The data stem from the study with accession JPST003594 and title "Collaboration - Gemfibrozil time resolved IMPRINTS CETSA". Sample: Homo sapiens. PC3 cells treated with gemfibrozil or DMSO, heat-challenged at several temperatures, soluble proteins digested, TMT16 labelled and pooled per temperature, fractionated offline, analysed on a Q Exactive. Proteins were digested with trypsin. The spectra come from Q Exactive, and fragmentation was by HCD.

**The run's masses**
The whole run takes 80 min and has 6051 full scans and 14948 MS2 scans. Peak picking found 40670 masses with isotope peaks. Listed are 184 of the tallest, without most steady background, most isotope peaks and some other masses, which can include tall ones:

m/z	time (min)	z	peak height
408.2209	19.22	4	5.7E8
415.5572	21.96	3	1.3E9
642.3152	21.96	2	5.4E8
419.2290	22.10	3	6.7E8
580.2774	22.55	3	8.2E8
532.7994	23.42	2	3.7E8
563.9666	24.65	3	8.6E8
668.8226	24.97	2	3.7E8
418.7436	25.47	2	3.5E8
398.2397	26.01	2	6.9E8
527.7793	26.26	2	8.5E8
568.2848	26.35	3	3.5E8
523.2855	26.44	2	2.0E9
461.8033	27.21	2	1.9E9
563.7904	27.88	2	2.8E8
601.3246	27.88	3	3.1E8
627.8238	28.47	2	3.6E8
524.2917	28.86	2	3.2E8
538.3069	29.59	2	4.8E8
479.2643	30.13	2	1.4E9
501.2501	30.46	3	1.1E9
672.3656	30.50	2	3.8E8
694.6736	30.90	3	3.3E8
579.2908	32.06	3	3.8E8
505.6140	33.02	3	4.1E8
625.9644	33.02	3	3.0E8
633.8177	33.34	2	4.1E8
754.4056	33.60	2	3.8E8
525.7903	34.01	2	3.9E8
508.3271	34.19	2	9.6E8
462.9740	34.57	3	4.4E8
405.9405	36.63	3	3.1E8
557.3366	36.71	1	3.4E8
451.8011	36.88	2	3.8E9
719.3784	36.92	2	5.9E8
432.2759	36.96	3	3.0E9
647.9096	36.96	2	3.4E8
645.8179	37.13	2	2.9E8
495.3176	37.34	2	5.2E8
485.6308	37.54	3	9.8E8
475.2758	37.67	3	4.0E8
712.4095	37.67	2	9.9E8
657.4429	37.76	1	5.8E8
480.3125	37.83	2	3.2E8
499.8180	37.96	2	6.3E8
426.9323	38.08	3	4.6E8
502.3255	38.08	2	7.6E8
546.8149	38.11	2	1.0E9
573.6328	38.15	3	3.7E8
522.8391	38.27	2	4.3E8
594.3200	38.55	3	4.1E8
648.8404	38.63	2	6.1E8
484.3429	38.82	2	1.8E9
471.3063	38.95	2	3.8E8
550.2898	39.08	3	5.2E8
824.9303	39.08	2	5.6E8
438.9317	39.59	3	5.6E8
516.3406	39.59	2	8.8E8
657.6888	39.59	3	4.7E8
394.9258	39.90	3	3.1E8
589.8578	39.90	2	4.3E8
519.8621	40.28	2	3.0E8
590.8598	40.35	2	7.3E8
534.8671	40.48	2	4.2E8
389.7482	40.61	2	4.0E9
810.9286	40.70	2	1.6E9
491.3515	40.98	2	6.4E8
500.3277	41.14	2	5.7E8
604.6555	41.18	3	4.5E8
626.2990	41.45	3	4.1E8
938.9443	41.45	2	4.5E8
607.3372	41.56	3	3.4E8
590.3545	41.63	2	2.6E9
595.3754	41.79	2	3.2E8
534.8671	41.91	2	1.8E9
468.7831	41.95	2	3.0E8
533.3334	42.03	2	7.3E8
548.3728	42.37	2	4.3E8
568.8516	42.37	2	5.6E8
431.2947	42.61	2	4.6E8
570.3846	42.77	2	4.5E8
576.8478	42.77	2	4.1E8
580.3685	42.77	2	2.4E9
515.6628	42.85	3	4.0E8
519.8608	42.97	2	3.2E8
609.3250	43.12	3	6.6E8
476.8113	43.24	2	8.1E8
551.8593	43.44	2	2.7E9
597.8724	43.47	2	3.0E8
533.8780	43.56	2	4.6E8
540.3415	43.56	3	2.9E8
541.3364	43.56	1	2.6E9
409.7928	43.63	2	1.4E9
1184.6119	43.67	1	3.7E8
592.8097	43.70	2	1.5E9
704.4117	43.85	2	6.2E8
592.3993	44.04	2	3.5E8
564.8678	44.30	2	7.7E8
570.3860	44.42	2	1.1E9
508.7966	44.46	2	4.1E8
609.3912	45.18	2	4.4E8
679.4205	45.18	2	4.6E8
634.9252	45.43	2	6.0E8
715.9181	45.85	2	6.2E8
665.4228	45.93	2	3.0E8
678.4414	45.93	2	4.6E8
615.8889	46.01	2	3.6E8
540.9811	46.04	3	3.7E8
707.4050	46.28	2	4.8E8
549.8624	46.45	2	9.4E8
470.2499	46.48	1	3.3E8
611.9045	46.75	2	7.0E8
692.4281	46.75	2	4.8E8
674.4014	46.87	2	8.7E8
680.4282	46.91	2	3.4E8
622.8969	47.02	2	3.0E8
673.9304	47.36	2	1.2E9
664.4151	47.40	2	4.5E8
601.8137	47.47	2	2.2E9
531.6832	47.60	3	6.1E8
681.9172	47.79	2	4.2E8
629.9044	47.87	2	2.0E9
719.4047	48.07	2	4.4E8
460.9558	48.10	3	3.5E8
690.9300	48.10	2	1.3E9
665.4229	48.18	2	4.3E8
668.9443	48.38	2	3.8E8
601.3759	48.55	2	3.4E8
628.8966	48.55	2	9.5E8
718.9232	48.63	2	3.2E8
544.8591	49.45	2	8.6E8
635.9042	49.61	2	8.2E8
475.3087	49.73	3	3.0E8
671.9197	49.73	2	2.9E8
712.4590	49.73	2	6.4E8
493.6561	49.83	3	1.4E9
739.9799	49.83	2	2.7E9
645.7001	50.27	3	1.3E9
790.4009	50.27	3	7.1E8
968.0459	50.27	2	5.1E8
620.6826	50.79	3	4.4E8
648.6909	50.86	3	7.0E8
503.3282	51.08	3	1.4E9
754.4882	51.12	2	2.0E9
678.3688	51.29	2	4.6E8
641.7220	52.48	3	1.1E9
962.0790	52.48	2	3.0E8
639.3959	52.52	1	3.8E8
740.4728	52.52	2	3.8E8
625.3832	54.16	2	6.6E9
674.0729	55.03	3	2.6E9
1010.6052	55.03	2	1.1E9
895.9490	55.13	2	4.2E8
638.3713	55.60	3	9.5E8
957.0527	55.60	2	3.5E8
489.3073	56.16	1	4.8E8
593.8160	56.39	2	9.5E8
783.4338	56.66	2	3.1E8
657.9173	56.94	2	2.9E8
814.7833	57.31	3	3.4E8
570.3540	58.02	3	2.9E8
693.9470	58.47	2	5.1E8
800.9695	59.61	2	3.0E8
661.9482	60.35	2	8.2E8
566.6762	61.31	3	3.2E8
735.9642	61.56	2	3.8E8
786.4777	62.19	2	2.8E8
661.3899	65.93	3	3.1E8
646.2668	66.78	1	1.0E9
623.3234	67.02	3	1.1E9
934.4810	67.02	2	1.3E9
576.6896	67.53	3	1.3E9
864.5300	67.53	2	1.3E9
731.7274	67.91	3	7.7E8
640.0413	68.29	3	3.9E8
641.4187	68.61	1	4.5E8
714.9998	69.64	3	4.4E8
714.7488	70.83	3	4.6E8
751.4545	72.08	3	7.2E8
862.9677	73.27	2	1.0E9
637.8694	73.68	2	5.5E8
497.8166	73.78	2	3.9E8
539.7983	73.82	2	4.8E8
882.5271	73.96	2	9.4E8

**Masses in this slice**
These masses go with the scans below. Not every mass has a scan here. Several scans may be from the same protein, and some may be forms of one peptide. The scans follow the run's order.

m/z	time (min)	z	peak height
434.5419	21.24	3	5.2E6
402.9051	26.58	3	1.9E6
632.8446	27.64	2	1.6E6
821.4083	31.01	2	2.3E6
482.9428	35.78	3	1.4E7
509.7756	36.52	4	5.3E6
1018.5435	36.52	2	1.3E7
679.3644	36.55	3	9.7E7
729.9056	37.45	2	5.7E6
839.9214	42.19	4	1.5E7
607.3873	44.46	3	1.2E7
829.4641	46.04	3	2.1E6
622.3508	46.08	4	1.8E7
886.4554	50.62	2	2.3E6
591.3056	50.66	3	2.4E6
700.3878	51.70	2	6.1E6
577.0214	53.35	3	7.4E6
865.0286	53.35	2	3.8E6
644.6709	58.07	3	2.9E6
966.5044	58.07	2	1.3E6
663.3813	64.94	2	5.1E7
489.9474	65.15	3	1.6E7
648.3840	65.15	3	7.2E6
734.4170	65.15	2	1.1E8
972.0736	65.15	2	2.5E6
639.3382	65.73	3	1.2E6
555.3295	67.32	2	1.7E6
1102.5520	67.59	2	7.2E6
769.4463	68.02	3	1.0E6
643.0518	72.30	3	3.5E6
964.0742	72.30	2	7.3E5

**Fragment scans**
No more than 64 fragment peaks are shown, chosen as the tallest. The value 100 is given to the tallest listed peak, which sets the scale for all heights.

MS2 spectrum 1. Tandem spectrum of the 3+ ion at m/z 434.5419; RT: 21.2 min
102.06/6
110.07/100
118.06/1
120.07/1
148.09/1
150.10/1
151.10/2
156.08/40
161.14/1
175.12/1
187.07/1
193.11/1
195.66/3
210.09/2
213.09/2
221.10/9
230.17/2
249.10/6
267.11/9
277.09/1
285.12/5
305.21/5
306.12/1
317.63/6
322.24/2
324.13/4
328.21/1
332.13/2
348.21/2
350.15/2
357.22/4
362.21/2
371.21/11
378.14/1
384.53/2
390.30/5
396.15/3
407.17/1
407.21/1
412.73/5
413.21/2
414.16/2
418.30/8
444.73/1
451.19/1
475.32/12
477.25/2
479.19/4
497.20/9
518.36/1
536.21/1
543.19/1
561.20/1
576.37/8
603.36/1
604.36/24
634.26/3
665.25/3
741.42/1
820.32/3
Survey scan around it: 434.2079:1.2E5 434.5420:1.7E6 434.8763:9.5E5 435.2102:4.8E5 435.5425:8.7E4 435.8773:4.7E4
Matches:
- (tmtpro)-IGEHM(ox)EEH (very high, 99%)
From: Thioredoxin reductase 1, cytoplasmic (TXNRD1, Q16881)
Marked peaks: 102.06 -> immonium E, 110.07 -> immonium H, 156.08 -> y1+, 187.07 -> int. GE, 267.11 -> y2-H2O+, 277.09 -> int. M(ox)E, 285.12 -> y2+, 305.21 -> intact tag, 306.12 -> int. GEH-H2O, 324.13 -> int. GEH, 362.21 -> b4-H2O++, 371.21 -> b4++, 390.30 -> a1+, 396.15 -> y3-H2O+, 413.21 -> prec-CH4SO+++, 414.16 -> y3+, 418.30 -> b1+, 444.73 -> b5++, 475.32 -> b2+, 497.20 -> y4-CH4SO+, 543.19 -> y4-H2O+, 561.20 -> y4+, 576.37 -> a3+, 604.36 -> b3+, 634.26 -> y5-CH4SO+, 741.42 -> b4+, 820.32 -> y7-CH4SO+

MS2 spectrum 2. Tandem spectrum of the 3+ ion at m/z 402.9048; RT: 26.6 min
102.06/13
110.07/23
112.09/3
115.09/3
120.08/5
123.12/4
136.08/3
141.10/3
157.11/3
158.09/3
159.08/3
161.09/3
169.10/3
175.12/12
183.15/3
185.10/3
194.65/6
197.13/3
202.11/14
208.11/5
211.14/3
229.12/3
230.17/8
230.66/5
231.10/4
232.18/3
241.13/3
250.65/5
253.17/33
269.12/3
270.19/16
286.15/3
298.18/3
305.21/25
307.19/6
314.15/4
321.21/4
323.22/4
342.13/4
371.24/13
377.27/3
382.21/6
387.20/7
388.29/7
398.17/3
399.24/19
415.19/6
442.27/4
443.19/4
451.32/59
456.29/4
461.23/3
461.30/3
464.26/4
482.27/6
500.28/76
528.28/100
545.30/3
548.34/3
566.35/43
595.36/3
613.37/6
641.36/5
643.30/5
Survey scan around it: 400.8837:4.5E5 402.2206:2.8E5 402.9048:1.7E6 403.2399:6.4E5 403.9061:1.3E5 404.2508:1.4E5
Matches:
- IREEIDK(tmtpro) (very high, 98%)
From: Septin-5 (SEPTIN5, Q99719)
Marked peaks: 102.06 -> immonium E, 112.09 -> immonium R-NH3, 229.12 -> int. ID, 253.17 -> b2-NH3+, 270.19 -> b2+, 286.15 -> int. RE, 305.21 -> intact tag, 371.24 -> a3+, 382.21 -> b3-NH3+, 399.24 -> b3+, 415.19 -> int. REE, 451.32 -> y1+, 500.28 -> a4+, 528.28 -> b4+, 548.34 -> y2-H2O+, 566.35 -> y2+, 613.37 -> a5+, 641.36 -> b5+

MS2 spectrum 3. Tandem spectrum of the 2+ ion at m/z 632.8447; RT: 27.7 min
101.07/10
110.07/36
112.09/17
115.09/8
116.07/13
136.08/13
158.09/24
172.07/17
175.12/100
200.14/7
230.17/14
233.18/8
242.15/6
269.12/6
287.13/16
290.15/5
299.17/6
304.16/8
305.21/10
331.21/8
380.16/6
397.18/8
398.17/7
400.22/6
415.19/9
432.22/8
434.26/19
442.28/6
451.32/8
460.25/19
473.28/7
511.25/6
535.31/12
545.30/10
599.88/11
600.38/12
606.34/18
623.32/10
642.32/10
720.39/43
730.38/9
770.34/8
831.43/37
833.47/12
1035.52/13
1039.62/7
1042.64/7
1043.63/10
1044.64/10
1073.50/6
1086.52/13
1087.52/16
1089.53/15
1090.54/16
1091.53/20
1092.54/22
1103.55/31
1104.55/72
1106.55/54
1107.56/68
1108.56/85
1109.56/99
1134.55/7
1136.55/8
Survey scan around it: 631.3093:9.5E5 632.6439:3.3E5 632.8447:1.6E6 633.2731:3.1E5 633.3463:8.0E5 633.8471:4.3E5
Matches:
- (tmtpro)-ETANLQER (very high, 99%)
From: Biorientation of chromosomes in cell division protein 1-like 1 (BOD1L1, Q8NFC6)
Marked peaks: 101.07 -> immonium Q, 112.09 -> immonium R-NH3, 158.09 -> y1-NH3+, 175.12 -> y1+, 287.13 -> y2-NH3+, 299.17 -> int. ANL, 304.16 -> y2+, 305.21 -> intact tag, 400.22 -> int. TANL, 415.19 -> y3-NH3+, 432.22 -> y3+, 434.26 -> b1+, 535.31 -> b2+, 545.30 -> y4+, 606.34 -> b3+, 642.32 -> y5-NH3+, 720.39 -> b4+, 730.38 -> y6+, 831.43 -> y7+, 833.47 -> b5+

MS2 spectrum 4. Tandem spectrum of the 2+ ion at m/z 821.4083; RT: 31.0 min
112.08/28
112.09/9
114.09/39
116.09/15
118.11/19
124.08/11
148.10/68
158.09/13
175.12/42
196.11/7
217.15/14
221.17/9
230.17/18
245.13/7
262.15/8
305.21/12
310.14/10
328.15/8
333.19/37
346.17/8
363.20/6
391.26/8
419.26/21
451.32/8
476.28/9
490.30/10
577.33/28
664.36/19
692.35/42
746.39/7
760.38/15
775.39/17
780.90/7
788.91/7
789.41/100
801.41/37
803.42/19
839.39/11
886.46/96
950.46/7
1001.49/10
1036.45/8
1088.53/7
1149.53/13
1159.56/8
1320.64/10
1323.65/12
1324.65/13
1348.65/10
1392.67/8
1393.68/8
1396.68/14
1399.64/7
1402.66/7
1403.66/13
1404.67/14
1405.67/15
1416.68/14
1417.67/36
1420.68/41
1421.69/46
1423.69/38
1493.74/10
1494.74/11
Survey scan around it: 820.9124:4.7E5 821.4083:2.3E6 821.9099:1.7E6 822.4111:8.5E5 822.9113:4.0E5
Matches:
- (tmtpro)-NASDM(ox)PETITSR (very high, 99%)
From: Signal peptide peptidase (HM13, Q8TCT9)
Marked peaks: 112.09 -> immonium R-NH3, 158.09 -> y1-NH3+, 175.12 -> y1+, 245.13 -> y2-NH3+, 262.15 -> y2+, 305.21 -> intact tag, 346.17 -> y3-NH3+, 363.20 -> y3+, 391.26 -> a1+, 419.26 -> b1+, 476.28 -> y4+, 490.30 -> b2+, 577.33 -> b3+, 664.36 -> a4+, 692.35 -> b4+, 775.39 -> b5-CH4SO+, 789.41 -> prec-CH4SO++, 803.42 -> y7+, 839.39 -> b5+, 886.46 -> y8-CH4SO+, 950.46 -> y8+, 1001.49 -> y9-CH4SO+, 1088.53 -> y10-CH4SO+, 1159.56 -> y11-CH4SO+

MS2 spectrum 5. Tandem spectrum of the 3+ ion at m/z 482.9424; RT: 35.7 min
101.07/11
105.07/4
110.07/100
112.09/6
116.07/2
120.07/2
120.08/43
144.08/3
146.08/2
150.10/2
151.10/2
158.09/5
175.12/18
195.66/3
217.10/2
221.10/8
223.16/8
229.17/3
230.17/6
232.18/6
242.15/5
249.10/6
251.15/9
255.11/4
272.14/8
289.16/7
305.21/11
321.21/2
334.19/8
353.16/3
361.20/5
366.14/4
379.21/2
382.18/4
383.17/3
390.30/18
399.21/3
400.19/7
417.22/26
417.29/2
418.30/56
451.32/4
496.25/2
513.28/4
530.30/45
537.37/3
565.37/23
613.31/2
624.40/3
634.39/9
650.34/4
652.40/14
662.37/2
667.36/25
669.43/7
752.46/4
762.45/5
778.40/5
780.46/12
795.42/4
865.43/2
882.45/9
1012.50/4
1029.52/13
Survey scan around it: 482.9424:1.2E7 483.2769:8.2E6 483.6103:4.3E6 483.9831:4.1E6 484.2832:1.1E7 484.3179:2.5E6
Matches:
- (tmtpro)-IFSQHLQNR (very high, 99%)
From: Presequence protease, mitochondrial (PITRM1, Q5JRX3)
Marked peaks: 101.07 -> immonium Q, 110.07 -> immonium H, 112.09 -> immonium R-NH3, 120.08 -> immonium F, 158.09 -> y1-NH3+, 175.12 -> y1+, 223.16 -> int. HL-CO, 242.15 -> int. LQ, 251.15 -> int. HL, 272.14 -> y2-NH3+, 289.16 -> y2+, 305.21 -> intact tag, 334.19 -> y5++, 353.16 -> int. SQH, 379.21 -> int. QHL, 390.30 -> a1+, 399.21 -> y3-H2O+, 400.19 -> y3-NH3+, 417.22 -> y3+, 418.30 -> b1+, 513.28 -> y4-NH3+, 530.30 -> y4+, 537.37 -> a2+, 565.37 -> b2+, 624.40 -> a3+, 634.39 -> b3-H2O+, 650.34 -> y5-NH3+, 652.40 -> b3+, 667.36 -> y5+, 752.46 -> a4+, 762.45 -> b4-H2O+, 778.40 -> y6-NH3+, 780.46 -> b4+, 795.42 -> y6+, 865.43 -> y7-NH3+, 882.45 -> y7+, 1012.50 -> y8-NH3+, 1029.52 -> y8+

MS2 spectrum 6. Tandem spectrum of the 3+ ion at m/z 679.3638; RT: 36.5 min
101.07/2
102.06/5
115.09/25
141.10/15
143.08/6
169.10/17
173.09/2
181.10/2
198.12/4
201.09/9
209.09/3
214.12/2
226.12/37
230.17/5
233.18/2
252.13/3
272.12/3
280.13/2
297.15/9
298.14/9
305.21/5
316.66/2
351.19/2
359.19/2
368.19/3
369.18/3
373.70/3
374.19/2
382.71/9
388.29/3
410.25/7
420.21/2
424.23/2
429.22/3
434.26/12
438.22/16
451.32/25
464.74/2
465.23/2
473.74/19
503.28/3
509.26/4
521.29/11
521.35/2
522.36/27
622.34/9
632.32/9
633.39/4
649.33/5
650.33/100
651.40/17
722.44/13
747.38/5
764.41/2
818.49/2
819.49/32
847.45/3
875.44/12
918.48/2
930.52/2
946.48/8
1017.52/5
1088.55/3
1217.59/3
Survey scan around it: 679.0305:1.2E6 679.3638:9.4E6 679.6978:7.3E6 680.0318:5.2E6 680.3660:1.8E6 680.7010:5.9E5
Matches:
- (tmtpro)-ESEPQAAAEPAEAK(tmtpro) (very high, 99%)
From: Brain acid soluble protein 1 (BASP1, P80723)
Marked peaks: 101.07 -> immonium Q, 102.06 -> immonium E, 115.09 -> int. AA-CO, 141.10 -> int. PA-CO, 143.08 -> int. AA, 169.10 -> int. PA, 173.09 -> int. AE-CO, 198.12 -> int. PQ-CO, 201.09 -> int. AE, 214.12 -> int. AAA, 226.12 -> int. PQ, 272.12 -> int. AAE, 280.13 -> int. AEP-H2O, 297.15 -> int. PQA, 298.14 -> int. AEP, 305.21 -> intact tag, 368.19 -> int. PQAA, 369.18 -> int. AAEP, 410.25 -> y5++, 434.26 -> b1+, 451.32 -> y1+, 503.28 -> b2-H2O+, 521.29 -> b2+, 522.36 -> y2+, 622.34 -> a3+, 632.32 -> b3-H2O+, 633.39 -> y3-H2O+, 650.33 -> b3+, 651.40 -> y3+, 722.44 -> y4+, 747.38 -> b4+, 819.49 -> y5+, 847.45 -> a5+, 875.44 -> b5+, 918.48 -> a6+, 930.52 -> y6-H2O+, 946.48 -> b6+, 1017.52 -> b7+, 1088.55 -> b8+, 1217.59 -> b9+

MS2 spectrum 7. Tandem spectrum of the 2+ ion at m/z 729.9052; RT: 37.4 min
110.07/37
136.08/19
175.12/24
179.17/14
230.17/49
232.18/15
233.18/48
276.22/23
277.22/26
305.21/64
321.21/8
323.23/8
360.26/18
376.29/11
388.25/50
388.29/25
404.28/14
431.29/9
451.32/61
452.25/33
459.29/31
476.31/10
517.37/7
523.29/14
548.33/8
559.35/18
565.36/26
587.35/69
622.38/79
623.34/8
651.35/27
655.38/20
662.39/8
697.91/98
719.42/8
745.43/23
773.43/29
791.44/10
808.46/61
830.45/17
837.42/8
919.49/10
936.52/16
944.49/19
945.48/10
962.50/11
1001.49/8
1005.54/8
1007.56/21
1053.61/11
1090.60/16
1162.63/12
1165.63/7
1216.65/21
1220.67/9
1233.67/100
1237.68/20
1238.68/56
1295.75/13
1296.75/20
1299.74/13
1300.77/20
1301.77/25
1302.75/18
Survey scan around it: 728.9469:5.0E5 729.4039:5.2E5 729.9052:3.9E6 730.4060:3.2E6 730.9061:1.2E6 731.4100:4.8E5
Matches:
- (tmtpro)-M(ox)AQWGNK(tmtpro) (very high, 99%)
From: Glutathione S-transferase Mu 3 (GSTM3, P21266)
Marked peaks: 305.21 -> intact tag, 451.32 -> y1+, 452.25 -> b1+, 459.29 -> b2-CH4SO+, 523.29 -> b2+, 548.33 -> y2-NH3+, 565.36 -> y2+, 587.35 -> b3-CH4SO+, 622.38 -> y3+, 623.34 -> a3+, 651.35 -> b3+, 697.91 -> prec-CH4SO++, 773.43 -> b4-CH4SO+, 791.44 -> y4-NH3+, 808.46 -> y4+, 830.45 -> b5-CH4SO+, 837.42 -> b4+, 919.49 -> y5-NH3+, 936.52 -> y5+, 944.49 -> b6-CH4SO+, 1007.56 -> y6+

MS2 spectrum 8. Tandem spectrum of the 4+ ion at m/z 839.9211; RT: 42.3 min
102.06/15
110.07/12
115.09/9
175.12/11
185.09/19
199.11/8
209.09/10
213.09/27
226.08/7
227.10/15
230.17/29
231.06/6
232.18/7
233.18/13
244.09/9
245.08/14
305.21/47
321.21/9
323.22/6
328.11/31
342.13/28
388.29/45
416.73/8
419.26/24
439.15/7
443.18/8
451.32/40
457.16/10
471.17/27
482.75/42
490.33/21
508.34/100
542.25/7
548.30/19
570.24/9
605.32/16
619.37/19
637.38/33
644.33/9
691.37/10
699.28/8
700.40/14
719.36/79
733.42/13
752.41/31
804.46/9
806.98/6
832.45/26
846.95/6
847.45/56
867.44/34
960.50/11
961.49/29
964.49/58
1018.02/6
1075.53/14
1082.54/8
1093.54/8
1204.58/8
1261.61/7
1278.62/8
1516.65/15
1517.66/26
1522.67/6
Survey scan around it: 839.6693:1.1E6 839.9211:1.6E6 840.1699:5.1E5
Matches:
- (tmtpro)-NEGNLENEGK(tmtpro)PEDEVEPDDEGK(tmtpro) via the M+1 peak (very high, 99%)
From: Transcription elongation factor A protein-like 3 (TCEAL3, Q969E4) (or a close relative)
Marked peaks: 102.06 -> immonium E, 185.09 -> int. PD-CO, 199.11 -> int. PE-CO, 209.09 -> int. PE-H2O, 213.09 -> int. PD, 226.08 -> int. EN-H2O, 227.10 -> int. PE, 231.06 -> int. DD, 244.09 -> int. EN, 245.08 -> int. ED, 305.21 -> intact tag, 328.11 -> int. PDD, 342.13 -> int. PED, 419.26 -> b1+, 451.32 -> y1+, 457.16 -> int. EPDD, 471.17 -> int. PEDE, 482.75 -> y6++, 490.33 -> y2-H2O+, 508.34 -> y2+, 548.30 -> b2+, 570.24 -> int. PEDEV, 605.32 -> b3+, 619.37 -> y3-H2O+, 637.38 -> y3+, 691.37 -> a4+, 699.28 -> int. PEDEVE, 719.36 -> b4+, 733.42 -> int. NEGK(tmtpro), 752.41 -> y4+, 804.46 -> a5+, 832.45 -> b5+, 847.45 -> b10++, 867.44 -> y5+, 960.50 -> b12++, 961.49 -> b6+, 964.49 -> y6+, 1018.02 -> b13++, 1075.53 -> b7+, 1082.54 -> b14++, 1093.54 -> y7+, 1204.58 -> b8+, 1261.61 -> b9+

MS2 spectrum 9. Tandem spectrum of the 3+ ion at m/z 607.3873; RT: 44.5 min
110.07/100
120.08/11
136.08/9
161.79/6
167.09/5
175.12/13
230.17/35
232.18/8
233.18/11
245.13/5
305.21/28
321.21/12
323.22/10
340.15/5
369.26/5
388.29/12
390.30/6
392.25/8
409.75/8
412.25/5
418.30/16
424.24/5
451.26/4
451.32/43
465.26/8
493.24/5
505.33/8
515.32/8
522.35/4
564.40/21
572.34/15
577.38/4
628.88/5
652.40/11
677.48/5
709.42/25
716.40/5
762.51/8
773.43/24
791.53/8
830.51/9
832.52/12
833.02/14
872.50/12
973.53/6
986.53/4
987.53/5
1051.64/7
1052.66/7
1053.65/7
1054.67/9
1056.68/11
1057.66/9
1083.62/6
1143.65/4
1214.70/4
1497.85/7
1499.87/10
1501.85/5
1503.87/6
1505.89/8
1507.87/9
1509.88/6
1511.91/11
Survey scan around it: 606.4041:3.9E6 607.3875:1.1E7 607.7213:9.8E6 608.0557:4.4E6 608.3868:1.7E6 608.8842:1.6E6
Matches:
- (tmtpro)-K(tmtpro)YENILK(tmtpro) (high, 95%)
From: Arfaptin-1 (ARFIP1, P53367)
Marked peaks: 136.08 -> immonium Y, 305.21 -> intact tag, 369.26 -> b1++, 451.32 -> y1+, 515.32 -> b3++, 564.40 -> y2+, 572.34 -> b4++, 628.88 -> b5++, 677.48 -> y3+, 791.53 -> y4+, 1083.62 -> y6+, 1143.65 -> b4+

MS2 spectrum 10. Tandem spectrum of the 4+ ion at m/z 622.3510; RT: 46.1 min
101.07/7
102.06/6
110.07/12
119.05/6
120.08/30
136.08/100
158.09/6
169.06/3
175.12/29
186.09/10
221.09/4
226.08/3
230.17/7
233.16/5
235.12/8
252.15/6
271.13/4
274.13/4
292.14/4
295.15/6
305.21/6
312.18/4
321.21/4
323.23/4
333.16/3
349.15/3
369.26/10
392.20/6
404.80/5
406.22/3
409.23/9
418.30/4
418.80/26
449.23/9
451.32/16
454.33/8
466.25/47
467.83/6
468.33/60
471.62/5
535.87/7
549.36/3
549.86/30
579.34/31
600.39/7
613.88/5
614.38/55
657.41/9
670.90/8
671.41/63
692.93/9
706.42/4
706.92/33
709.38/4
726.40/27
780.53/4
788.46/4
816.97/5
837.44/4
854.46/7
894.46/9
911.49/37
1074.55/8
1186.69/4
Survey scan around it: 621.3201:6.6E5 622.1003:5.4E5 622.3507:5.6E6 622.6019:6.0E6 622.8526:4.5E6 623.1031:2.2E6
Matches:
- (tmtpro)-K(tmtpro)VVYENAYGQFIGPHR (very high, 99%)
From: Thioredoxin reductase 1, cytoplasmic (TXNRD1, Q16881)
Marked peaks: 101.07 -> immonium Q, 102.06 -> immonium E, 110.07 -> immonium H, 120.08 -> immonium F, 136.08 -> immonium Y, 158.09 -> y1-NH3+, 175.12 -> y1+, 186.09 -> int. NA, 221.09 -> int. YG, 235.12 -> int. PH, 292.14 -> int. GPH, 295.15 -> y2-NH3+, 305.21 -> intact tag, 312.18 -> y2+, 333.16 -> int. GQF, 349.15 -> int. NAY, 369.26 -> b1++, 392.20 -> y3-NH3+, 409.23 -> y3+, 418.80 -> b2++, 449.23 -> y4-NH3+, 466.25 -> y4+, 468.33 -> b3++, 549.86 -> b4++, 579.34 -> y5+, 614.38 -> b5++, 671.41 -> b6++, 706.92 -> b7++, 709.38 -> y6-NH3+, 726.40 -> y6+, 788.46 -> b8++, 816.97 -> b9++, 837.44 -> y7-NH3+, 854.46 -> y7+, 894.46 -> y8-NH3+, 911.49 -> y8+, 1074.55 -> y9+

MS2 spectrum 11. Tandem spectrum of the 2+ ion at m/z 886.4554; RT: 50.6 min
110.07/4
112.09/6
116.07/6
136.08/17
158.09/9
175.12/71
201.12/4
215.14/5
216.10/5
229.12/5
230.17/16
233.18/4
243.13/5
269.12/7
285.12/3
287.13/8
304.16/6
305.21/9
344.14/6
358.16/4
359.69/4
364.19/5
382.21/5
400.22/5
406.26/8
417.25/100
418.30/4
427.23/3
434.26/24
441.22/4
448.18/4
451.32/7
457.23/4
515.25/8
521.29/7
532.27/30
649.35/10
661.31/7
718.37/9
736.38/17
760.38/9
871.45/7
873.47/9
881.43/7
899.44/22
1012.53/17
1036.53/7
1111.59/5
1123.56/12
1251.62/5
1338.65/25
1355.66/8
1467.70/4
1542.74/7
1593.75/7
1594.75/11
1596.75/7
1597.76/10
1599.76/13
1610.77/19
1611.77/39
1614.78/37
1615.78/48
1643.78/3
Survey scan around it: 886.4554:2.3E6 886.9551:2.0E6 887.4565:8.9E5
Matches:
- (tmtpro)-ESQSYLVEDLER (very high, 99%)
From: Apoptosis-associated speck-like protein containing a CARD (PYCARD, Q9ULZ3)
Marked peaks: 112.09 -> immonium R-NH3, 136.08 -> immonium Y, 158.09 -> y1-NH3+, 175.12 -> y1+, 201.12 -> int. VE-CO, 215.14 -> int. LE-CO, 216.10 -> int. SQ, 229.12 -> int. VE, 243.13 -> int. LE, 287.13 -> y2-NH3+, 304.16 -> y2+, 305.21 -> intact tag, 344.14 -> int. VED, 358.16 -> int. EDL, 364.19 -> int. SYL, 400.22 -> y3-NH3+, 406.26 -> a1+, 417.25 -> y3+, 434.26 -> b1+, 457.23 -> int. LVED, 515.25 -> y4-NH3+, 521.29 -> b2+, 532.27 -> y4+, 649.35 -> b3+, 661.31 -> y5+, 718.37 -> b4-H2O+, 736.38 -> b4+, 760.38 -> y6+, 871.45 -> a5+, 873.47 -> y7+, 881.43 -> b5-H2O+, 899.44 -> b5+, 1012.53 -> b6+, 1036.53 -> y8+, 1111.59 -> b7+, 1123.56 -> y9+, 1251.62 -> y10+, 1338.65 -> y11+, 1355.66 -> b9+

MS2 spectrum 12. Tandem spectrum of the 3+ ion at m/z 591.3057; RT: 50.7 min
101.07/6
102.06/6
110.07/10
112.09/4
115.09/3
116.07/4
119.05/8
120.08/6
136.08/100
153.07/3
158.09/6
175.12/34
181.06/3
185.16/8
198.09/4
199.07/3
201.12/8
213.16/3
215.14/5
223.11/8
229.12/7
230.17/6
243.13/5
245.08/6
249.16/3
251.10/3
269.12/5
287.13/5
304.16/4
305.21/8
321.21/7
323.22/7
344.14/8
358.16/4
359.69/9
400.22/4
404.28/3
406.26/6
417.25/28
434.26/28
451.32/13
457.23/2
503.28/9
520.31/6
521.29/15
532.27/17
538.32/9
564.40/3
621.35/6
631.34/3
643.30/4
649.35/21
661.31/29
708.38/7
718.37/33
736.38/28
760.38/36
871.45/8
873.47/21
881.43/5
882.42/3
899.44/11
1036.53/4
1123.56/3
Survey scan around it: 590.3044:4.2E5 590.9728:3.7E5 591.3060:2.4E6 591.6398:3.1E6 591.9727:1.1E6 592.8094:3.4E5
The same neutral mass as scan 11, in a different charge state and at about the same time. Shared peaks include scan 11's y2+, y3+, y4+, y5+, y6+, y7+, y8+ and y9+.
Matches:
- (tmtpro)-ESQSYLVEDLER (very high, 99%)
From: Apoptosis-associated speck-like protein containing a CARD (PYCARD, Q9ULZ3)
Marked peaks: 101.07 -> immonium Q, 102.06 -> immonium E, 112.09 -> immonium R-NH3, 136.08 -> immonium Y, 158.09 -> y1-NH3+, 175.12 -> y1+, 185.16 -> int. LV-CO, 201.12 -> int. VE-CO, 213.16 -> int. LV, 215.14 -> int. LE-CO, 223.11 -> int. SY-CO, 229.12 -> int. VE, 243.13 -> int. LE, 245.08 -> int. ED, 251.10 -> int. SY, 287.13 -> y2-NH3+, 304.16 -> y2+, 305.21 -> intact tag, 344.14 -> int. VED, 358.16 -> int. EDL, 400.22 -> y3-NH3+, 406.26 -> a1+, 417.25 -> y3+, 434.26 -> b1+, 457.23 -> int. LVED, 503.28 -> b2-H2O+, 521.29 -> b2+, 532.27 -> y4+, 621.35 -> a3+, 631.34 -> b3-H2O+, 643.30 -> y5-H2O+, 649.35 -> b3+, 661.31 -> y5+, 708.38 -> a4+, 718.37 -> b4-H2O+, 736.38 -> b4+, 760.38 -> y6+, 871.45 -> a5+, 873.47 -> y7+, 881.43 -> b5-H2O+, 882.42 -> b5-NH3+, 899.44 -> b5+, 1036.53 -> y8+, 1123.56 -> y9+

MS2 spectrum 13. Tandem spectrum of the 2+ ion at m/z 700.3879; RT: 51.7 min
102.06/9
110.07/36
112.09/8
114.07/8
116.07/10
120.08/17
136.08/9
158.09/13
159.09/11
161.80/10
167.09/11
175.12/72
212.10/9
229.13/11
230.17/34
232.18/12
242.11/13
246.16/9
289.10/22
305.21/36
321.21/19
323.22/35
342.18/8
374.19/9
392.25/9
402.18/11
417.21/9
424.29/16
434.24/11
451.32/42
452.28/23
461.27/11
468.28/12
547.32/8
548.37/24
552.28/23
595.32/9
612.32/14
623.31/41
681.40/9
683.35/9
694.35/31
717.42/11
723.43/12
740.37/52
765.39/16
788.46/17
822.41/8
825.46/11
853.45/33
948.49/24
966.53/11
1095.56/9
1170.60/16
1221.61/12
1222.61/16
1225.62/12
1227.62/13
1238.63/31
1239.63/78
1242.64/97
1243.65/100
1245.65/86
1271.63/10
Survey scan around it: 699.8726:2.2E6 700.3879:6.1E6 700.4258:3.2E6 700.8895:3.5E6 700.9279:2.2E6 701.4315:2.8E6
Matches:
- (tmtpro)-FC(cam)AGILSTAR (very high, 99%)
From: Pyruvate dehydrogenase phosphatase regulatory subunit, mitochondrial (PDPR, Q8NCN5)
Marked peaks: 112.09 -> immonium R-NH3, 120.08 -> immonium F, 158.09 -> y1-NH3+, 175.12 -> y1+, 229.13 -> y2-NH3+, 246.16 -> y2+, 289.10 -> int. C(cam)AG, 305.21 -> intact tag, 402.18 -> int. C(cam)AGI, 417.21 -> y4-NH3+, 424.29 -> a1+, 434.24 -> y4+, 452.28 -> b1+, 547.32 -> y5+, 612.32 -> b2+, 683.35 -> b3+, 717.42 -> y7+, 740.37 -> b4+, 788.46 -> y8+, 825.46 -> a5+, 853.45 -> b5+, 948.49 -> y9+, 966.53 -> b6+

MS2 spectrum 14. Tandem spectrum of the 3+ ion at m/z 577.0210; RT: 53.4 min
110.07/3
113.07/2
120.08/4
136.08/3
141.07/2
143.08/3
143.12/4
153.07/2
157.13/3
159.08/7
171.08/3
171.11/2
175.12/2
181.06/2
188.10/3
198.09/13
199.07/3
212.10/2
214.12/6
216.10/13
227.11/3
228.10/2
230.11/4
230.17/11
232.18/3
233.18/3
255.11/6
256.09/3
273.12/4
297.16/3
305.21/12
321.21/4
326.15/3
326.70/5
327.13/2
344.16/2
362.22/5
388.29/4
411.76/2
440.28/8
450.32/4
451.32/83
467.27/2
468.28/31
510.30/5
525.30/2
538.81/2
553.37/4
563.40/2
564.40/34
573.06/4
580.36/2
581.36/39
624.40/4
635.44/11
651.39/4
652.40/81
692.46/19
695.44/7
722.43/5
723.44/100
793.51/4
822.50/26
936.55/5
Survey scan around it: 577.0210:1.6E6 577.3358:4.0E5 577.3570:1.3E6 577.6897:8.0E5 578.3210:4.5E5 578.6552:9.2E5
Matches:
- (tmtpro)-YLAAVNTGAIK(tmtpro) (very high, 99%)
From: Biorientation of chromosomes in cell division protein 1-like 1 (BOD1L1, Q8NFC6)
Marked peaks: 136.08 -> immonium Y, 141.07 -> int. TG-H2O, 143.08 -> int. AA, 143.12 -> int. AV-CO, 159.08 -> int. TG, 171.11 -> int. AV, 188.10 -> int. NT-CO, 198.09 -> int. NT-H2O, 212.10 -> int. TGA-H2O, 214.12 -> int. VN, 216.10 -> int. NT, 230.11 -> int. TGA, 255.11 -> int. NTG-H2O, 273.12 -> int. NTG, 305.21 -> intact tag, 344.16 -> int. NTGA, 440.28 -> a1+, 451.32 -> y1+, 468.28 -> b1+, 553.37 -> a2+, 564.40 -> y2+, 581.36 -> b2+, 624.40 -> a3+, 635.44 -> y3+, 652.40 -> b3+, 692.46 -> y4+, 695.44 -> a4+, 723.44 -> b4+, 793.51 -> y5+, 822.50 -> b5+, 936.55 -> b6+

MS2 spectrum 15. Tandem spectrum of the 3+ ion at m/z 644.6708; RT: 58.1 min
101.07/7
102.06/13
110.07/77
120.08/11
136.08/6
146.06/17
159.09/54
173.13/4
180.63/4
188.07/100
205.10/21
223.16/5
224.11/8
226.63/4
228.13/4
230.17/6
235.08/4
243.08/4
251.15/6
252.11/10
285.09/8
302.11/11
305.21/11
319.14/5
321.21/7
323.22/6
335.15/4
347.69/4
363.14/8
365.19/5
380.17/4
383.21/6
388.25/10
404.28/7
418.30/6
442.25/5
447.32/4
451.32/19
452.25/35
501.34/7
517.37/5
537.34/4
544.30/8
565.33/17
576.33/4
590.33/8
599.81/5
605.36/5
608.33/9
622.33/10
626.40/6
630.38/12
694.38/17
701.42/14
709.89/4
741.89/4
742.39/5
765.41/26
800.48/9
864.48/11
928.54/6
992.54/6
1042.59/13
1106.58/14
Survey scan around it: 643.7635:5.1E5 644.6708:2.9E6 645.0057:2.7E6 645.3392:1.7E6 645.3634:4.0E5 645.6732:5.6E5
Matches:
- (tmtpro)-M(ox)IEAVQNHIGSLNW (very high, 99%)
From: Thioredoxin reductase 1, cytoplasmic (TXNRD1, Q16881)
Marked peaks: 101.07 -> immonium Q, 102.06 -> immonium E, 110.07 -> immonium H, 159.09 -> immonium W, 205.10 -> y1+, 223.16 -> int. HI-CO, 224.11 -> int. NH-CO, 228.13 -> int. VQ, 251.15 -> int. HI, 252.11 -> int. NH, 302.11 -> y2-NH3+, 305.21 -> intact tag, 319.14 -> y2+, 365.19 -> int. NHI, 380.17 -> int. QNH, 452.25 -> b1+, 501.34 -> b2-CH4SO+, 537.34 -> a2+, 565.33 -> b2+, 622.33 -> b8++, 630.38 -> b3-CH4SO+, 694.38 -> b3+, 701.42 -> b4-CH4SO+, 741.89 -> b11-H2O++, 742.39 -> b11-H2O++ 13C, 765.41 -> b4+, 800.48 -> b5-CH4SO+, 864.48 -> b5+, 928.54 -> b6-CH4SO+, 992.54 -> b6+, 1042.59 -> b7-CH4SO+, 1106.58 -> b7+

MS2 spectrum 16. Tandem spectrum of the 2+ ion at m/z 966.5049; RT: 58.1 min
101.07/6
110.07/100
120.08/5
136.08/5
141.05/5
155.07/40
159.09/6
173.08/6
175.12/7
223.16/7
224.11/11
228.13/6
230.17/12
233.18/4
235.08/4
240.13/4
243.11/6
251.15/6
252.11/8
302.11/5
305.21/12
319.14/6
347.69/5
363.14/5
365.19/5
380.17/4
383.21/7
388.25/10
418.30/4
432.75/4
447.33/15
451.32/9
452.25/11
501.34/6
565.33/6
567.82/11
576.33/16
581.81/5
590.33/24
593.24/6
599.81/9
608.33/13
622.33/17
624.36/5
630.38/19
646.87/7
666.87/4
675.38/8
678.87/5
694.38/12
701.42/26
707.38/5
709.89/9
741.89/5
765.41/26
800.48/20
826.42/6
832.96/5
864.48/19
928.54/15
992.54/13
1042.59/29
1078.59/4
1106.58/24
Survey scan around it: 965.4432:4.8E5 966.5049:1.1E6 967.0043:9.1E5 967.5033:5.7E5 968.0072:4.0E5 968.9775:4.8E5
Same neutral mass as scan 15, in a different charge state and at about the same time. Recurring here: that scan's b2+, b3+, b4+, b5+, b6+, b7+, b8++ and y2+.
Matches:
- (tmtpro)-M(ox)IEAVQNHIGSLNW (very high, 99%)
From: Thioredoxin reductase 1, cytoplasmic (TXNRD1, Q16881)
Marked peaks: 101.07 -> immonium Q, 110.07 -> immonium H, 159.09 -> immonium W, 302.11 -> y2-NH3+, 305.21 -> intact tag, 319.14 -> y2+, 365.19 -> int. NHI, 380.17 -> int. QNH, 452.25 -> b1+, 501.34 -> b2-CH4SO+, 565.33 -> b2+, 622.33 -> b8++, 630.38 -> b3-CH4SO+, 678.87 -> b9++, 694.38 -> b3+, 701.42 -> b4-CH4SO+, 707.38 -> b10++, 741.89 -> b11-H2O++, 765.41 -> b4+, 800.48 -> b5-CH4SO+, 826.42 -> y7+, 864.48 -> b5+, 928.54 -> b6-CH4SO+, 992.54 -> b6+, 1042.59 -> b7-CH4SO+, 1078.59 -> a7+, 1106.58 -> b7+

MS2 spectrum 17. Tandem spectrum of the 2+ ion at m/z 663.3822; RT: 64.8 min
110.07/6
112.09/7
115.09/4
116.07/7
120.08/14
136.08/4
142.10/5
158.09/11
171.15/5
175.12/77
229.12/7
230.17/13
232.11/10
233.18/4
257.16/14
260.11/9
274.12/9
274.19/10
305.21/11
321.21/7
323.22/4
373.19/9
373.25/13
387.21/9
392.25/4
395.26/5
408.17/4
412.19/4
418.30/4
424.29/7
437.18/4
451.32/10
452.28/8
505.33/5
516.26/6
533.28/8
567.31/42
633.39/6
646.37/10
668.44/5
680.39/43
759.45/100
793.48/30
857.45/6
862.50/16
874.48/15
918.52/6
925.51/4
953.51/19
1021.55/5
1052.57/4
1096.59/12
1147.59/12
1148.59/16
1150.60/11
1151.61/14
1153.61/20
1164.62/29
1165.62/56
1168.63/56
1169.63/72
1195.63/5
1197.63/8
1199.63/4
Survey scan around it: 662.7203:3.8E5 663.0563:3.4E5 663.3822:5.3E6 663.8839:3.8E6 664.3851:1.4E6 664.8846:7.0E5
Matches:
- (tmtpro)-FDILC(cam)VVR (very high, 99%)
From: DNA replication licensing factor MCM2 (MCM2, P49736)
Marked peaks: 112.09 -> immonium R-NH3, 120.08 -> immonium F, 158.09 -> y1-NH3+, 175.12 -> y1+, 229.12 -> int. DI, 232.11 -> int. C(cam)V-CO, 257.16 -> y2-NH3+, 260.11 -> int. C(cam)V, 274.12 -> int. LC(cam), 274.19 -> y2+, 305.21 -> intact tag, 373.19 -> int. LC(cam)V, 373.25 -> y3+, 387.21 -> int. ILC(cam), 424.29 -> a1+, 452.28 -> b1+, 516.26 -> y4-NH3+, 533.28 -> y4+, 567.31 -> b2+, 646.37 -> y5+, 680.39 -> b3+, 759.45 -> y6+, 793.48 -> b4+, 857.45 -> y7-NH3+, 874.48 -> y7+, 925.51 -> a5+, 953.51 -> b5+, 1052.57 -> b6+

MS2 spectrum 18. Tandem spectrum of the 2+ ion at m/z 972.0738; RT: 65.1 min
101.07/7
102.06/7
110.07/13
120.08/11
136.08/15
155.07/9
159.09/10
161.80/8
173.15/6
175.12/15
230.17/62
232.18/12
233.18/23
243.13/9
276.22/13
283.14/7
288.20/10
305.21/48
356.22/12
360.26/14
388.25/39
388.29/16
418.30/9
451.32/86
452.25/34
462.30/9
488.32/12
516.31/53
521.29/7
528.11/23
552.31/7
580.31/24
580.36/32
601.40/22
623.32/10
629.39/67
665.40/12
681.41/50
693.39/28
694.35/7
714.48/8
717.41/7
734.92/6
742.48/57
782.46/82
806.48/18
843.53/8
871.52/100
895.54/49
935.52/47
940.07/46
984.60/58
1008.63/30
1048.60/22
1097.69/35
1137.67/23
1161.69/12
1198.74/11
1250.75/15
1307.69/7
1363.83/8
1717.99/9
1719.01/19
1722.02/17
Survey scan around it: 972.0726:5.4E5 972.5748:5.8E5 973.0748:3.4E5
Matches:
- (tmtpro)-M(ox)QLLEIITTEK(tmtpro) (very high, 99%)
From: Trifunctional enzyme subunit alpha, mitochondrial (HADHA, P40939)
Marked peaks: 101.07 -> immonium Q, 102.06 -> immonium E, 305.21 -> intact tag, 356.22 -> int. LLE, 451.32 -> y1+, 452.25 -> b1+, 516.31 -> b2-CH4SO+, 552.31 -> a2+, 580.31 -> b2+, 580.36 -> y2+, 629.39 -> b3-CH4SO+, 665.40 -> a3+, 681.41 -> y3+, 693.39 -> b3+, 742.48 -> b4-CH4SO+, 782.46 -> y4+, 806.48 -> b4+, 871.52 -> b5-CH4SO+, 895.54 -> y5+, 935.52 -> b5+, 940.07 -> prec-CH4SO++, 984.60 -> b6-CH4SO+, 1008.63 -> y6+, 1048.60 -> b6+, 1097.69 -> b7-CH4SO+, 1137.67 -> y7+, 1161.69 -> b7+, 1198.74 -> b8-CH4SO+, 1250.75 -> y8+, 1363.83 -> y9+

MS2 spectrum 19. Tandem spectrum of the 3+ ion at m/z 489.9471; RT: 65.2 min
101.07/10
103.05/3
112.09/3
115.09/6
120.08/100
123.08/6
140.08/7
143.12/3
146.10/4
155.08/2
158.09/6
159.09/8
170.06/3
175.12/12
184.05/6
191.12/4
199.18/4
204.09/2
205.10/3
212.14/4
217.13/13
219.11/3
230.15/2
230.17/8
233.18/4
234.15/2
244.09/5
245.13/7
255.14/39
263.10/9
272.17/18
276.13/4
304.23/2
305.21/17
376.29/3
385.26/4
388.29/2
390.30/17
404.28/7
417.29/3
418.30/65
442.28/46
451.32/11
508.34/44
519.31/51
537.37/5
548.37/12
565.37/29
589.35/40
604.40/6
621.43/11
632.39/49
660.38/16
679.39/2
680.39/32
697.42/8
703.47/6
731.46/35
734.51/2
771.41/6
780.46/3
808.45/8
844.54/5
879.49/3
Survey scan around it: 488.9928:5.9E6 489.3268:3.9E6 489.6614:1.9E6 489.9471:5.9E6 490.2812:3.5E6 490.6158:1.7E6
Matches:
- (tmtpro)-LFDQAFGLPR (very high, 99%)
From: Heat shock protein beta-1 (HSPB1, P04792)
Marked peaks: 101.07 -> immonium Q, 112.09 -> immonium R-NH3, 120.08 -> immonium F, 158.09 -> y1-NH3+, 175.12 -> y1+, 191.12 -> int. AF-CO, 205.10 -> int. FG, 219.11 -> int. AF, 244.09 -> int. DQ, 255.14 -> y2-NH3+, 263.10 -> int. FD, 272.17 -> y2+, 276.13 -> int. AFG, 305.21 -> intact tag, 385.26 -> y3+, 390.30 -> a1+, 418.30 -> b1+, 442.28 -> y4+, 537.37 -> a2+, 565.37 -> b2+, 589.35 -> y5+, 660.38 -> y6+, 680.39 -> b3+, 771.41 -> y7-NH3+, 780.46 -> a4+, 808.45 -> b4+, 879.49 -> b5+

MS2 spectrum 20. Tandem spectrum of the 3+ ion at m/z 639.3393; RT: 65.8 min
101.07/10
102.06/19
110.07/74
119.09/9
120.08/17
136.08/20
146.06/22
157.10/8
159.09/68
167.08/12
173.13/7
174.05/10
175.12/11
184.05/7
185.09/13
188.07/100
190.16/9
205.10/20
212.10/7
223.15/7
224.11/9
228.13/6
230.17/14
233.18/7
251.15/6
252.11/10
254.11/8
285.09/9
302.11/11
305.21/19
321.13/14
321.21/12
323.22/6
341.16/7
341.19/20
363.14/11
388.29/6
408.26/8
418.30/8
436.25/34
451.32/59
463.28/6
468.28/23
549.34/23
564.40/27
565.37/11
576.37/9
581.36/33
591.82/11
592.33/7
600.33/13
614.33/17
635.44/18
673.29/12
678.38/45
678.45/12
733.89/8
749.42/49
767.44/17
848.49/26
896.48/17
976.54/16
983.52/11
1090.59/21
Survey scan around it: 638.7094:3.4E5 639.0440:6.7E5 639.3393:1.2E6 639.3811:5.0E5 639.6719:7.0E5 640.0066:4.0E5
Compared with scan 15, the neutral mass is about 15.99 Da lighter. Shared peaks include scan 15's y1+. Shifted by that mass: scan 15's b1+ to 436.25, b2+ to 549.34, b3+ to 678.38, b4+ to 749.42, b5+ to 848.49.
Matches:
- (tmtpro)-MIEAVQNHIGSLNW (very high, 99%)
From: Thioredoxin reductase 1, cytoplasmic (TXNRD1, Q16881)
Marked peaks: 101.07 -> immonium Q, 102.06 -> immonium E, 110.07 -> immonium H, 159.09 -> immonium W, 205.10 -> y1+, 302.11 -> y2-NH3+, 305.21 -> intact tag, 408.26 -> a1+, 436.25 -> b1+, 549.34 -> b2+, 614.33 -> b8++, 678.38 -> b3+, 733.89 -> b11-H2O++, 749.42 -> b4+, 848.49 -> b5+, 976.54 -> b6+, 1090.59 -> b7+

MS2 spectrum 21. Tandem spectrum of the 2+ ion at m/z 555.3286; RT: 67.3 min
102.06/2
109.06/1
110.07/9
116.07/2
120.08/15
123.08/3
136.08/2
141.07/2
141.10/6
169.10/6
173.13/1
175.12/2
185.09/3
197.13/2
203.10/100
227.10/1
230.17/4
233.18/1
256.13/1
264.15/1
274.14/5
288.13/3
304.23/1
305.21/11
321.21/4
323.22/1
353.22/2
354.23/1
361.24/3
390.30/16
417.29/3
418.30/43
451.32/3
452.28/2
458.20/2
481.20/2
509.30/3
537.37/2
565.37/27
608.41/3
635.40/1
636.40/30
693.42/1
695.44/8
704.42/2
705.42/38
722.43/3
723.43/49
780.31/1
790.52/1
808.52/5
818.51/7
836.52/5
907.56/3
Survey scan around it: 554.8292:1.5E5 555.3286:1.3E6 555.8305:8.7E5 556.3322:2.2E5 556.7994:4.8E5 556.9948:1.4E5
Matches:
- (tmtpro)-IFASIAPS (very high, 99%)
From: DNA replication licensing factor MCM2 (MCM2, P49736)
Marked peaks: 120.08 -> immonium F, 141.10 -> int. AP-CO, 169.10 -> int. AP, 185.09 -> y2-H2O+, 203.10 -> y2+, 256.13 -> y3-H2O+, 274.14 -> y3+, 305.21 -> intact tag, 390.30 -> a1+, 418.30 -> b1+, 537.37 -> a2+, 565.37 -> b2+, 608.41 -> a3+, 636.40 -> b3+, 695.44 -> a4+, 705.42 -> b4-H2O+, 723.43 -> b4+, 808.52 -> a5+, 818.51 -> b5-H2O+, 836.52 -> b5+, 907.56 -> b6+

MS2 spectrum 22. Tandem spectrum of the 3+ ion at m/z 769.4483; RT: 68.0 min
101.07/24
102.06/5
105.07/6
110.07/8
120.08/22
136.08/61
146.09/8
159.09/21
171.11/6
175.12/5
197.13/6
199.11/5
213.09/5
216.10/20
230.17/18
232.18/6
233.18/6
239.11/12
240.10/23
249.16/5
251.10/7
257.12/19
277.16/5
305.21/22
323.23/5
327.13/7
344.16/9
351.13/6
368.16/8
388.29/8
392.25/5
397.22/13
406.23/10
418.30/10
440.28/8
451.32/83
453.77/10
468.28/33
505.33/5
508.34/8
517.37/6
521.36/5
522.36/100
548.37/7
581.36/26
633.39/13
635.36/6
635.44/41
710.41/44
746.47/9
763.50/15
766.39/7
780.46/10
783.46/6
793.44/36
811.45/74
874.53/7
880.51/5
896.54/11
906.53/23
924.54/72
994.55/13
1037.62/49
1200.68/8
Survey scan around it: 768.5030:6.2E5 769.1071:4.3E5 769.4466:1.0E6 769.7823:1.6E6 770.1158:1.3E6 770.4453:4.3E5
Matches:
- (tmtpro)-YLETLLYSQQQLAK(tmtpro) (very high, 99%)
From: Sorting nexin-1 (SNX1, Q13596)
Marked peaks: 101.07 -> immonium Q, 102.06 -> immonium E, 136.08 -> immonium Y, 216.10 -> int. SQ, 249.16 -> int. LY-CO, 251.10 -> int. YS, 257.12 -> int. QQ, 277.16 -> int. LY, 305.21 -> intact tag, 344.16 -> int. SQQ, 440.28 -> a1+, 451.32 -> y1+, 468.28 -> b1+, 505.33 -> y2-NH3+, 522.36 -> y2+, 581.36 -> b2+, 635.36 -> y8++, 635.44 -> y3+, 710.41 -> b3+, 746.47 -> y4-NH3+, 763.50 -> y4+, 783.46 -> a4+, 793.44 -> b4-H2O+, 811.45 -> b4+, 874.53 -> y5-NH3+, 896.54 -> a5+, 906.53 -> b5-H2O+, 924.54 -> b5+, 1037.62 -> b6+, 1200.68 -> b7+

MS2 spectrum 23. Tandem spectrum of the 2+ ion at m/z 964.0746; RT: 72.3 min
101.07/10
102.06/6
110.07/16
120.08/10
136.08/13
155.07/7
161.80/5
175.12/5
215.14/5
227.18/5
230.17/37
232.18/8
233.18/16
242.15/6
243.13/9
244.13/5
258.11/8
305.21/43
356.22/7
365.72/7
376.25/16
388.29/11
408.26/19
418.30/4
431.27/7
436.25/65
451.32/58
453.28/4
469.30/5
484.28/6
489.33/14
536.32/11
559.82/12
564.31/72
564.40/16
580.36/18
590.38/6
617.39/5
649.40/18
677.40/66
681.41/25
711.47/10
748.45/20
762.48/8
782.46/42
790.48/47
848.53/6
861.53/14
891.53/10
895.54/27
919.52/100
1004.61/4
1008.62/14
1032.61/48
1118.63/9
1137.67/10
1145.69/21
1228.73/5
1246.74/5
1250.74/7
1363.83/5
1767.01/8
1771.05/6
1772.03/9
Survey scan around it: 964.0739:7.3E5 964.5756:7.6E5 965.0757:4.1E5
Against scan 18, the neutral mass is about 16.00 Da lighter. The peaks in common include scan 18's y2+, y3+, y4+, y5+, y6+, y7+, y8+ and y9+. Moved by the same mass: scan 18's b1+ to 436.25, b2+ to 564.31, b3+ to 677.40, b4+ to 790.48, b5+ to 919.52.
Matches:
- (tmtpro)-MQLLEIITTEK(tmtpro) (very high, 99%)
From: Trifunctional enzyme subunit alpha, mitochondrial (HADHA, P40939)
Marked peaks: 101.07 -> immonium Q, 102.06 -> immonium E, 215.14 -> int. IT, 227.18 -> int. LL, 242.15 -> int. QL, 243.13 -> int. LE, 305.21 -> intact tag, 356.22 -> int. LLE, 408.26 -> a1+, 436.25 -> b1+, 451.32 -> y1+, 469.30 -> int. LLEI, 484.28 -> int. QLLE, 536.32 -> a2+, 564.31 -> b2+, 580.36 -> y2+, 649.40 -> a3+, 677.40 -> b3+, 681.41 -> y3+, 762.48 -> a4+, 782.46 -> y4+, 790.48 -> b4+, 891.53 -> a5+, 895.54 -> y5+, 919.52 -> b5+, 1004.61 -> a6+, 1008.62 -> y6+, 1032.61 -> b6+, 1137.67 -> y7+, 1145.69 -> b7+, 1228.73 -> b8-H2O+, 1246.74 -> b8+, 1250.74 -> y8+, 1363.83 -> y9+
Apparently also in the isolation window: (tmtpro)-AITTGLQEYVEAVSFQHFIK(tmtpro), charge 3, m/z 963.87; its peaks: 489.33 -> b2+, 564.40 -> y2+, 590.38 -> b3+, 711.47 -> y3+, 748.45 -> b5+, 848.53 -> y4+, 861.53 -> b6+, 1118.63 -> b8+

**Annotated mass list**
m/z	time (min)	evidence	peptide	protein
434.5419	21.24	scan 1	(tmtpro)-IGEHM(ox)EEH	TXNRD1
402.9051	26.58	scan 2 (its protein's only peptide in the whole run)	IREEIDK(tmtpro)	SEPTIN5 (rests on one peptide)
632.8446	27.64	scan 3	(tmtpro)-ETANLQER	BOD1L1
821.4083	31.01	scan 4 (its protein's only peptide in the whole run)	(tmtpro)-NASDM(ox)PETITSR	HM13 (rests on one peptide)
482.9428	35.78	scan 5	(tmtpro)-IFSQHLQNR	PITRM1
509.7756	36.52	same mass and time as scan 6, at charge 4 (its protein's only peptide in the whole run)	(tmtpro)-ESEPQAAAEPAEAK(tmtpro)	BASP1 (rests on one peptide)
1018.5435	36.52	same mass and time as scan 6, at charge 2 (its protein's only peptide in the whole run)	(tmtpro)-ESEPQAAAEPAEAK(tmtpro)	BASP1 (rests on one peptide)
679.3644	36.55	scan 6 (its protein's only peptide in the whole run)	(tmtpro)-ESEPQAAAEPAEAK(tmtpro)	BASP1 (rests on one peptide)
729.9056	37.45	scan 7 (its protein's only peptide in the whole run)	(tmtpro)-M(ox)AQWGNK(tmtpro)	GSTM3 (rests on one peptide)
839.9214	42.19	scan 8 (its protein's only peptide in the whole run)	(tmtpro)-NEGNLENEGK(tmtpro)PEDEVEPDDEGK(tmtpro) via the M+1 peak	TCEAL3 (or a close relative) (rests on one peptide)
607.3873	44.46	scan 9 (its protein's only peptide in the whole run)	(tmtpro)-K(tmtpro)YENILK(tmtpro)	ARFIP1 (rests on one peptide)
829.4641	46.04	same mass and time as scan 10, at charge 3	(tmtpro)-K(tmtpro)VVYENAYGQFIGPHR	TXNRD1
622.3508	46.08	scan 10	(tmtpro)-K(tmtpro)VVYENAYGQFIGPHR	TXNRD1
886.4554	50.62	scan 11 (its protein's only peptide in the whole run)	(tmtpro)-ESQSYLVEDLER	PYCARD (rests on one peptide)
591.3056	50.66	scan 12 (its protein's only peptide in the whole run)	(tmtpro)-ESQSYLVEDLER	PYCARD (rests on one peptide)
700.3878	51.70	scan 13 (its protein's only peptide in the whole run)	(tmtpro)-FC(cam)AGILSTAR	PDPR (rests on one peptide)
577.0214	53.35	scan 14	(tmtpro)-YLAAVNTGAIK(tmtpro)	BOD1L1
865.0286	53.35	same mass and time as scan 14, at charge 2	(tmtpro)-YLAAVNTGAIK(tmtpro)	BOD1L1
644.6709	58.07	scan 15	(tmtpro)-M(ox)IEAVQNHIGSLNW	TXNRD1
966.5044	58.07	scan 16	(tmtpro)-M(ox)IEAVQNHIGSLNW	TXNRD1
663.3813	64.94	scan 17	(tmtpro)-FDILC(cam)VVR	MCM2
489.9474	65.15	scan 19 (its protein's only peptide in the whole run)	(tmtpro)-LFDQAFGLPR	HSPB1 (rests on one peptide)
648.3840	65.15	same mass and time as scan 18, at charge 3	(tmtpro)-M(ox)QLLEIITTEK(tmtpro)	HADHA
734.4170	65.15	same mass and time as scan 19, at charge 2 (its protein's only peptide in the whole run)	(tmtpro)-LFDQAFGLPR	HSPB1 (rests on one peptide)
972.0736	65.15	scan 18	(tmtpro)-M(ox)QLLEIITTEK(tmtpro)	HADHA
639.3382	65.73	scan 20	(tmtpro)-MIEAVQNHIGSLNW	TXNRD1
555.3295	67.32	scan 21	(tmtpro)-IFASIAPS	MCM2
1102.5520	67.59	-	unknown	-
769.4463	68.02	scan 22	(tmtpro)-YLETLLYSQQQLAK(tmtpro)	SNX1
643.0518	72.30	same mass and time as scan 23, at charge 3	(tmtpro)-MQLLEIITTEK(tmtpro)	HADHA
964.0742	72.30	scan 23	(tmtpro)-MQLLEIITTEK(tmtpro)	HADHA

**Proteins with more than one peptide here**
- Scans 1, 10, 15, 16 and 20: 3 peptides of Thioredoxin reductase 1, cytoplasmic (TXNRD1, Q16881). These scans cover residues 251-264, 274-289 and 386-393 of its 649 residues.
- Scans 3 and 14: 2 peptides of Biorientation of chromosomes in cell division protein 1-like 1 (BOD1L1, Q8NFC6). These scans cover residues 2525-2535 and 2922-2929 of its 3051 residues.
- Scans 17 and 21: 2 peptides of DNA replication licensing factor MCM2 (MCM2, P49736). These scans cover residues 477-484 and 657-664 of its 904 residues.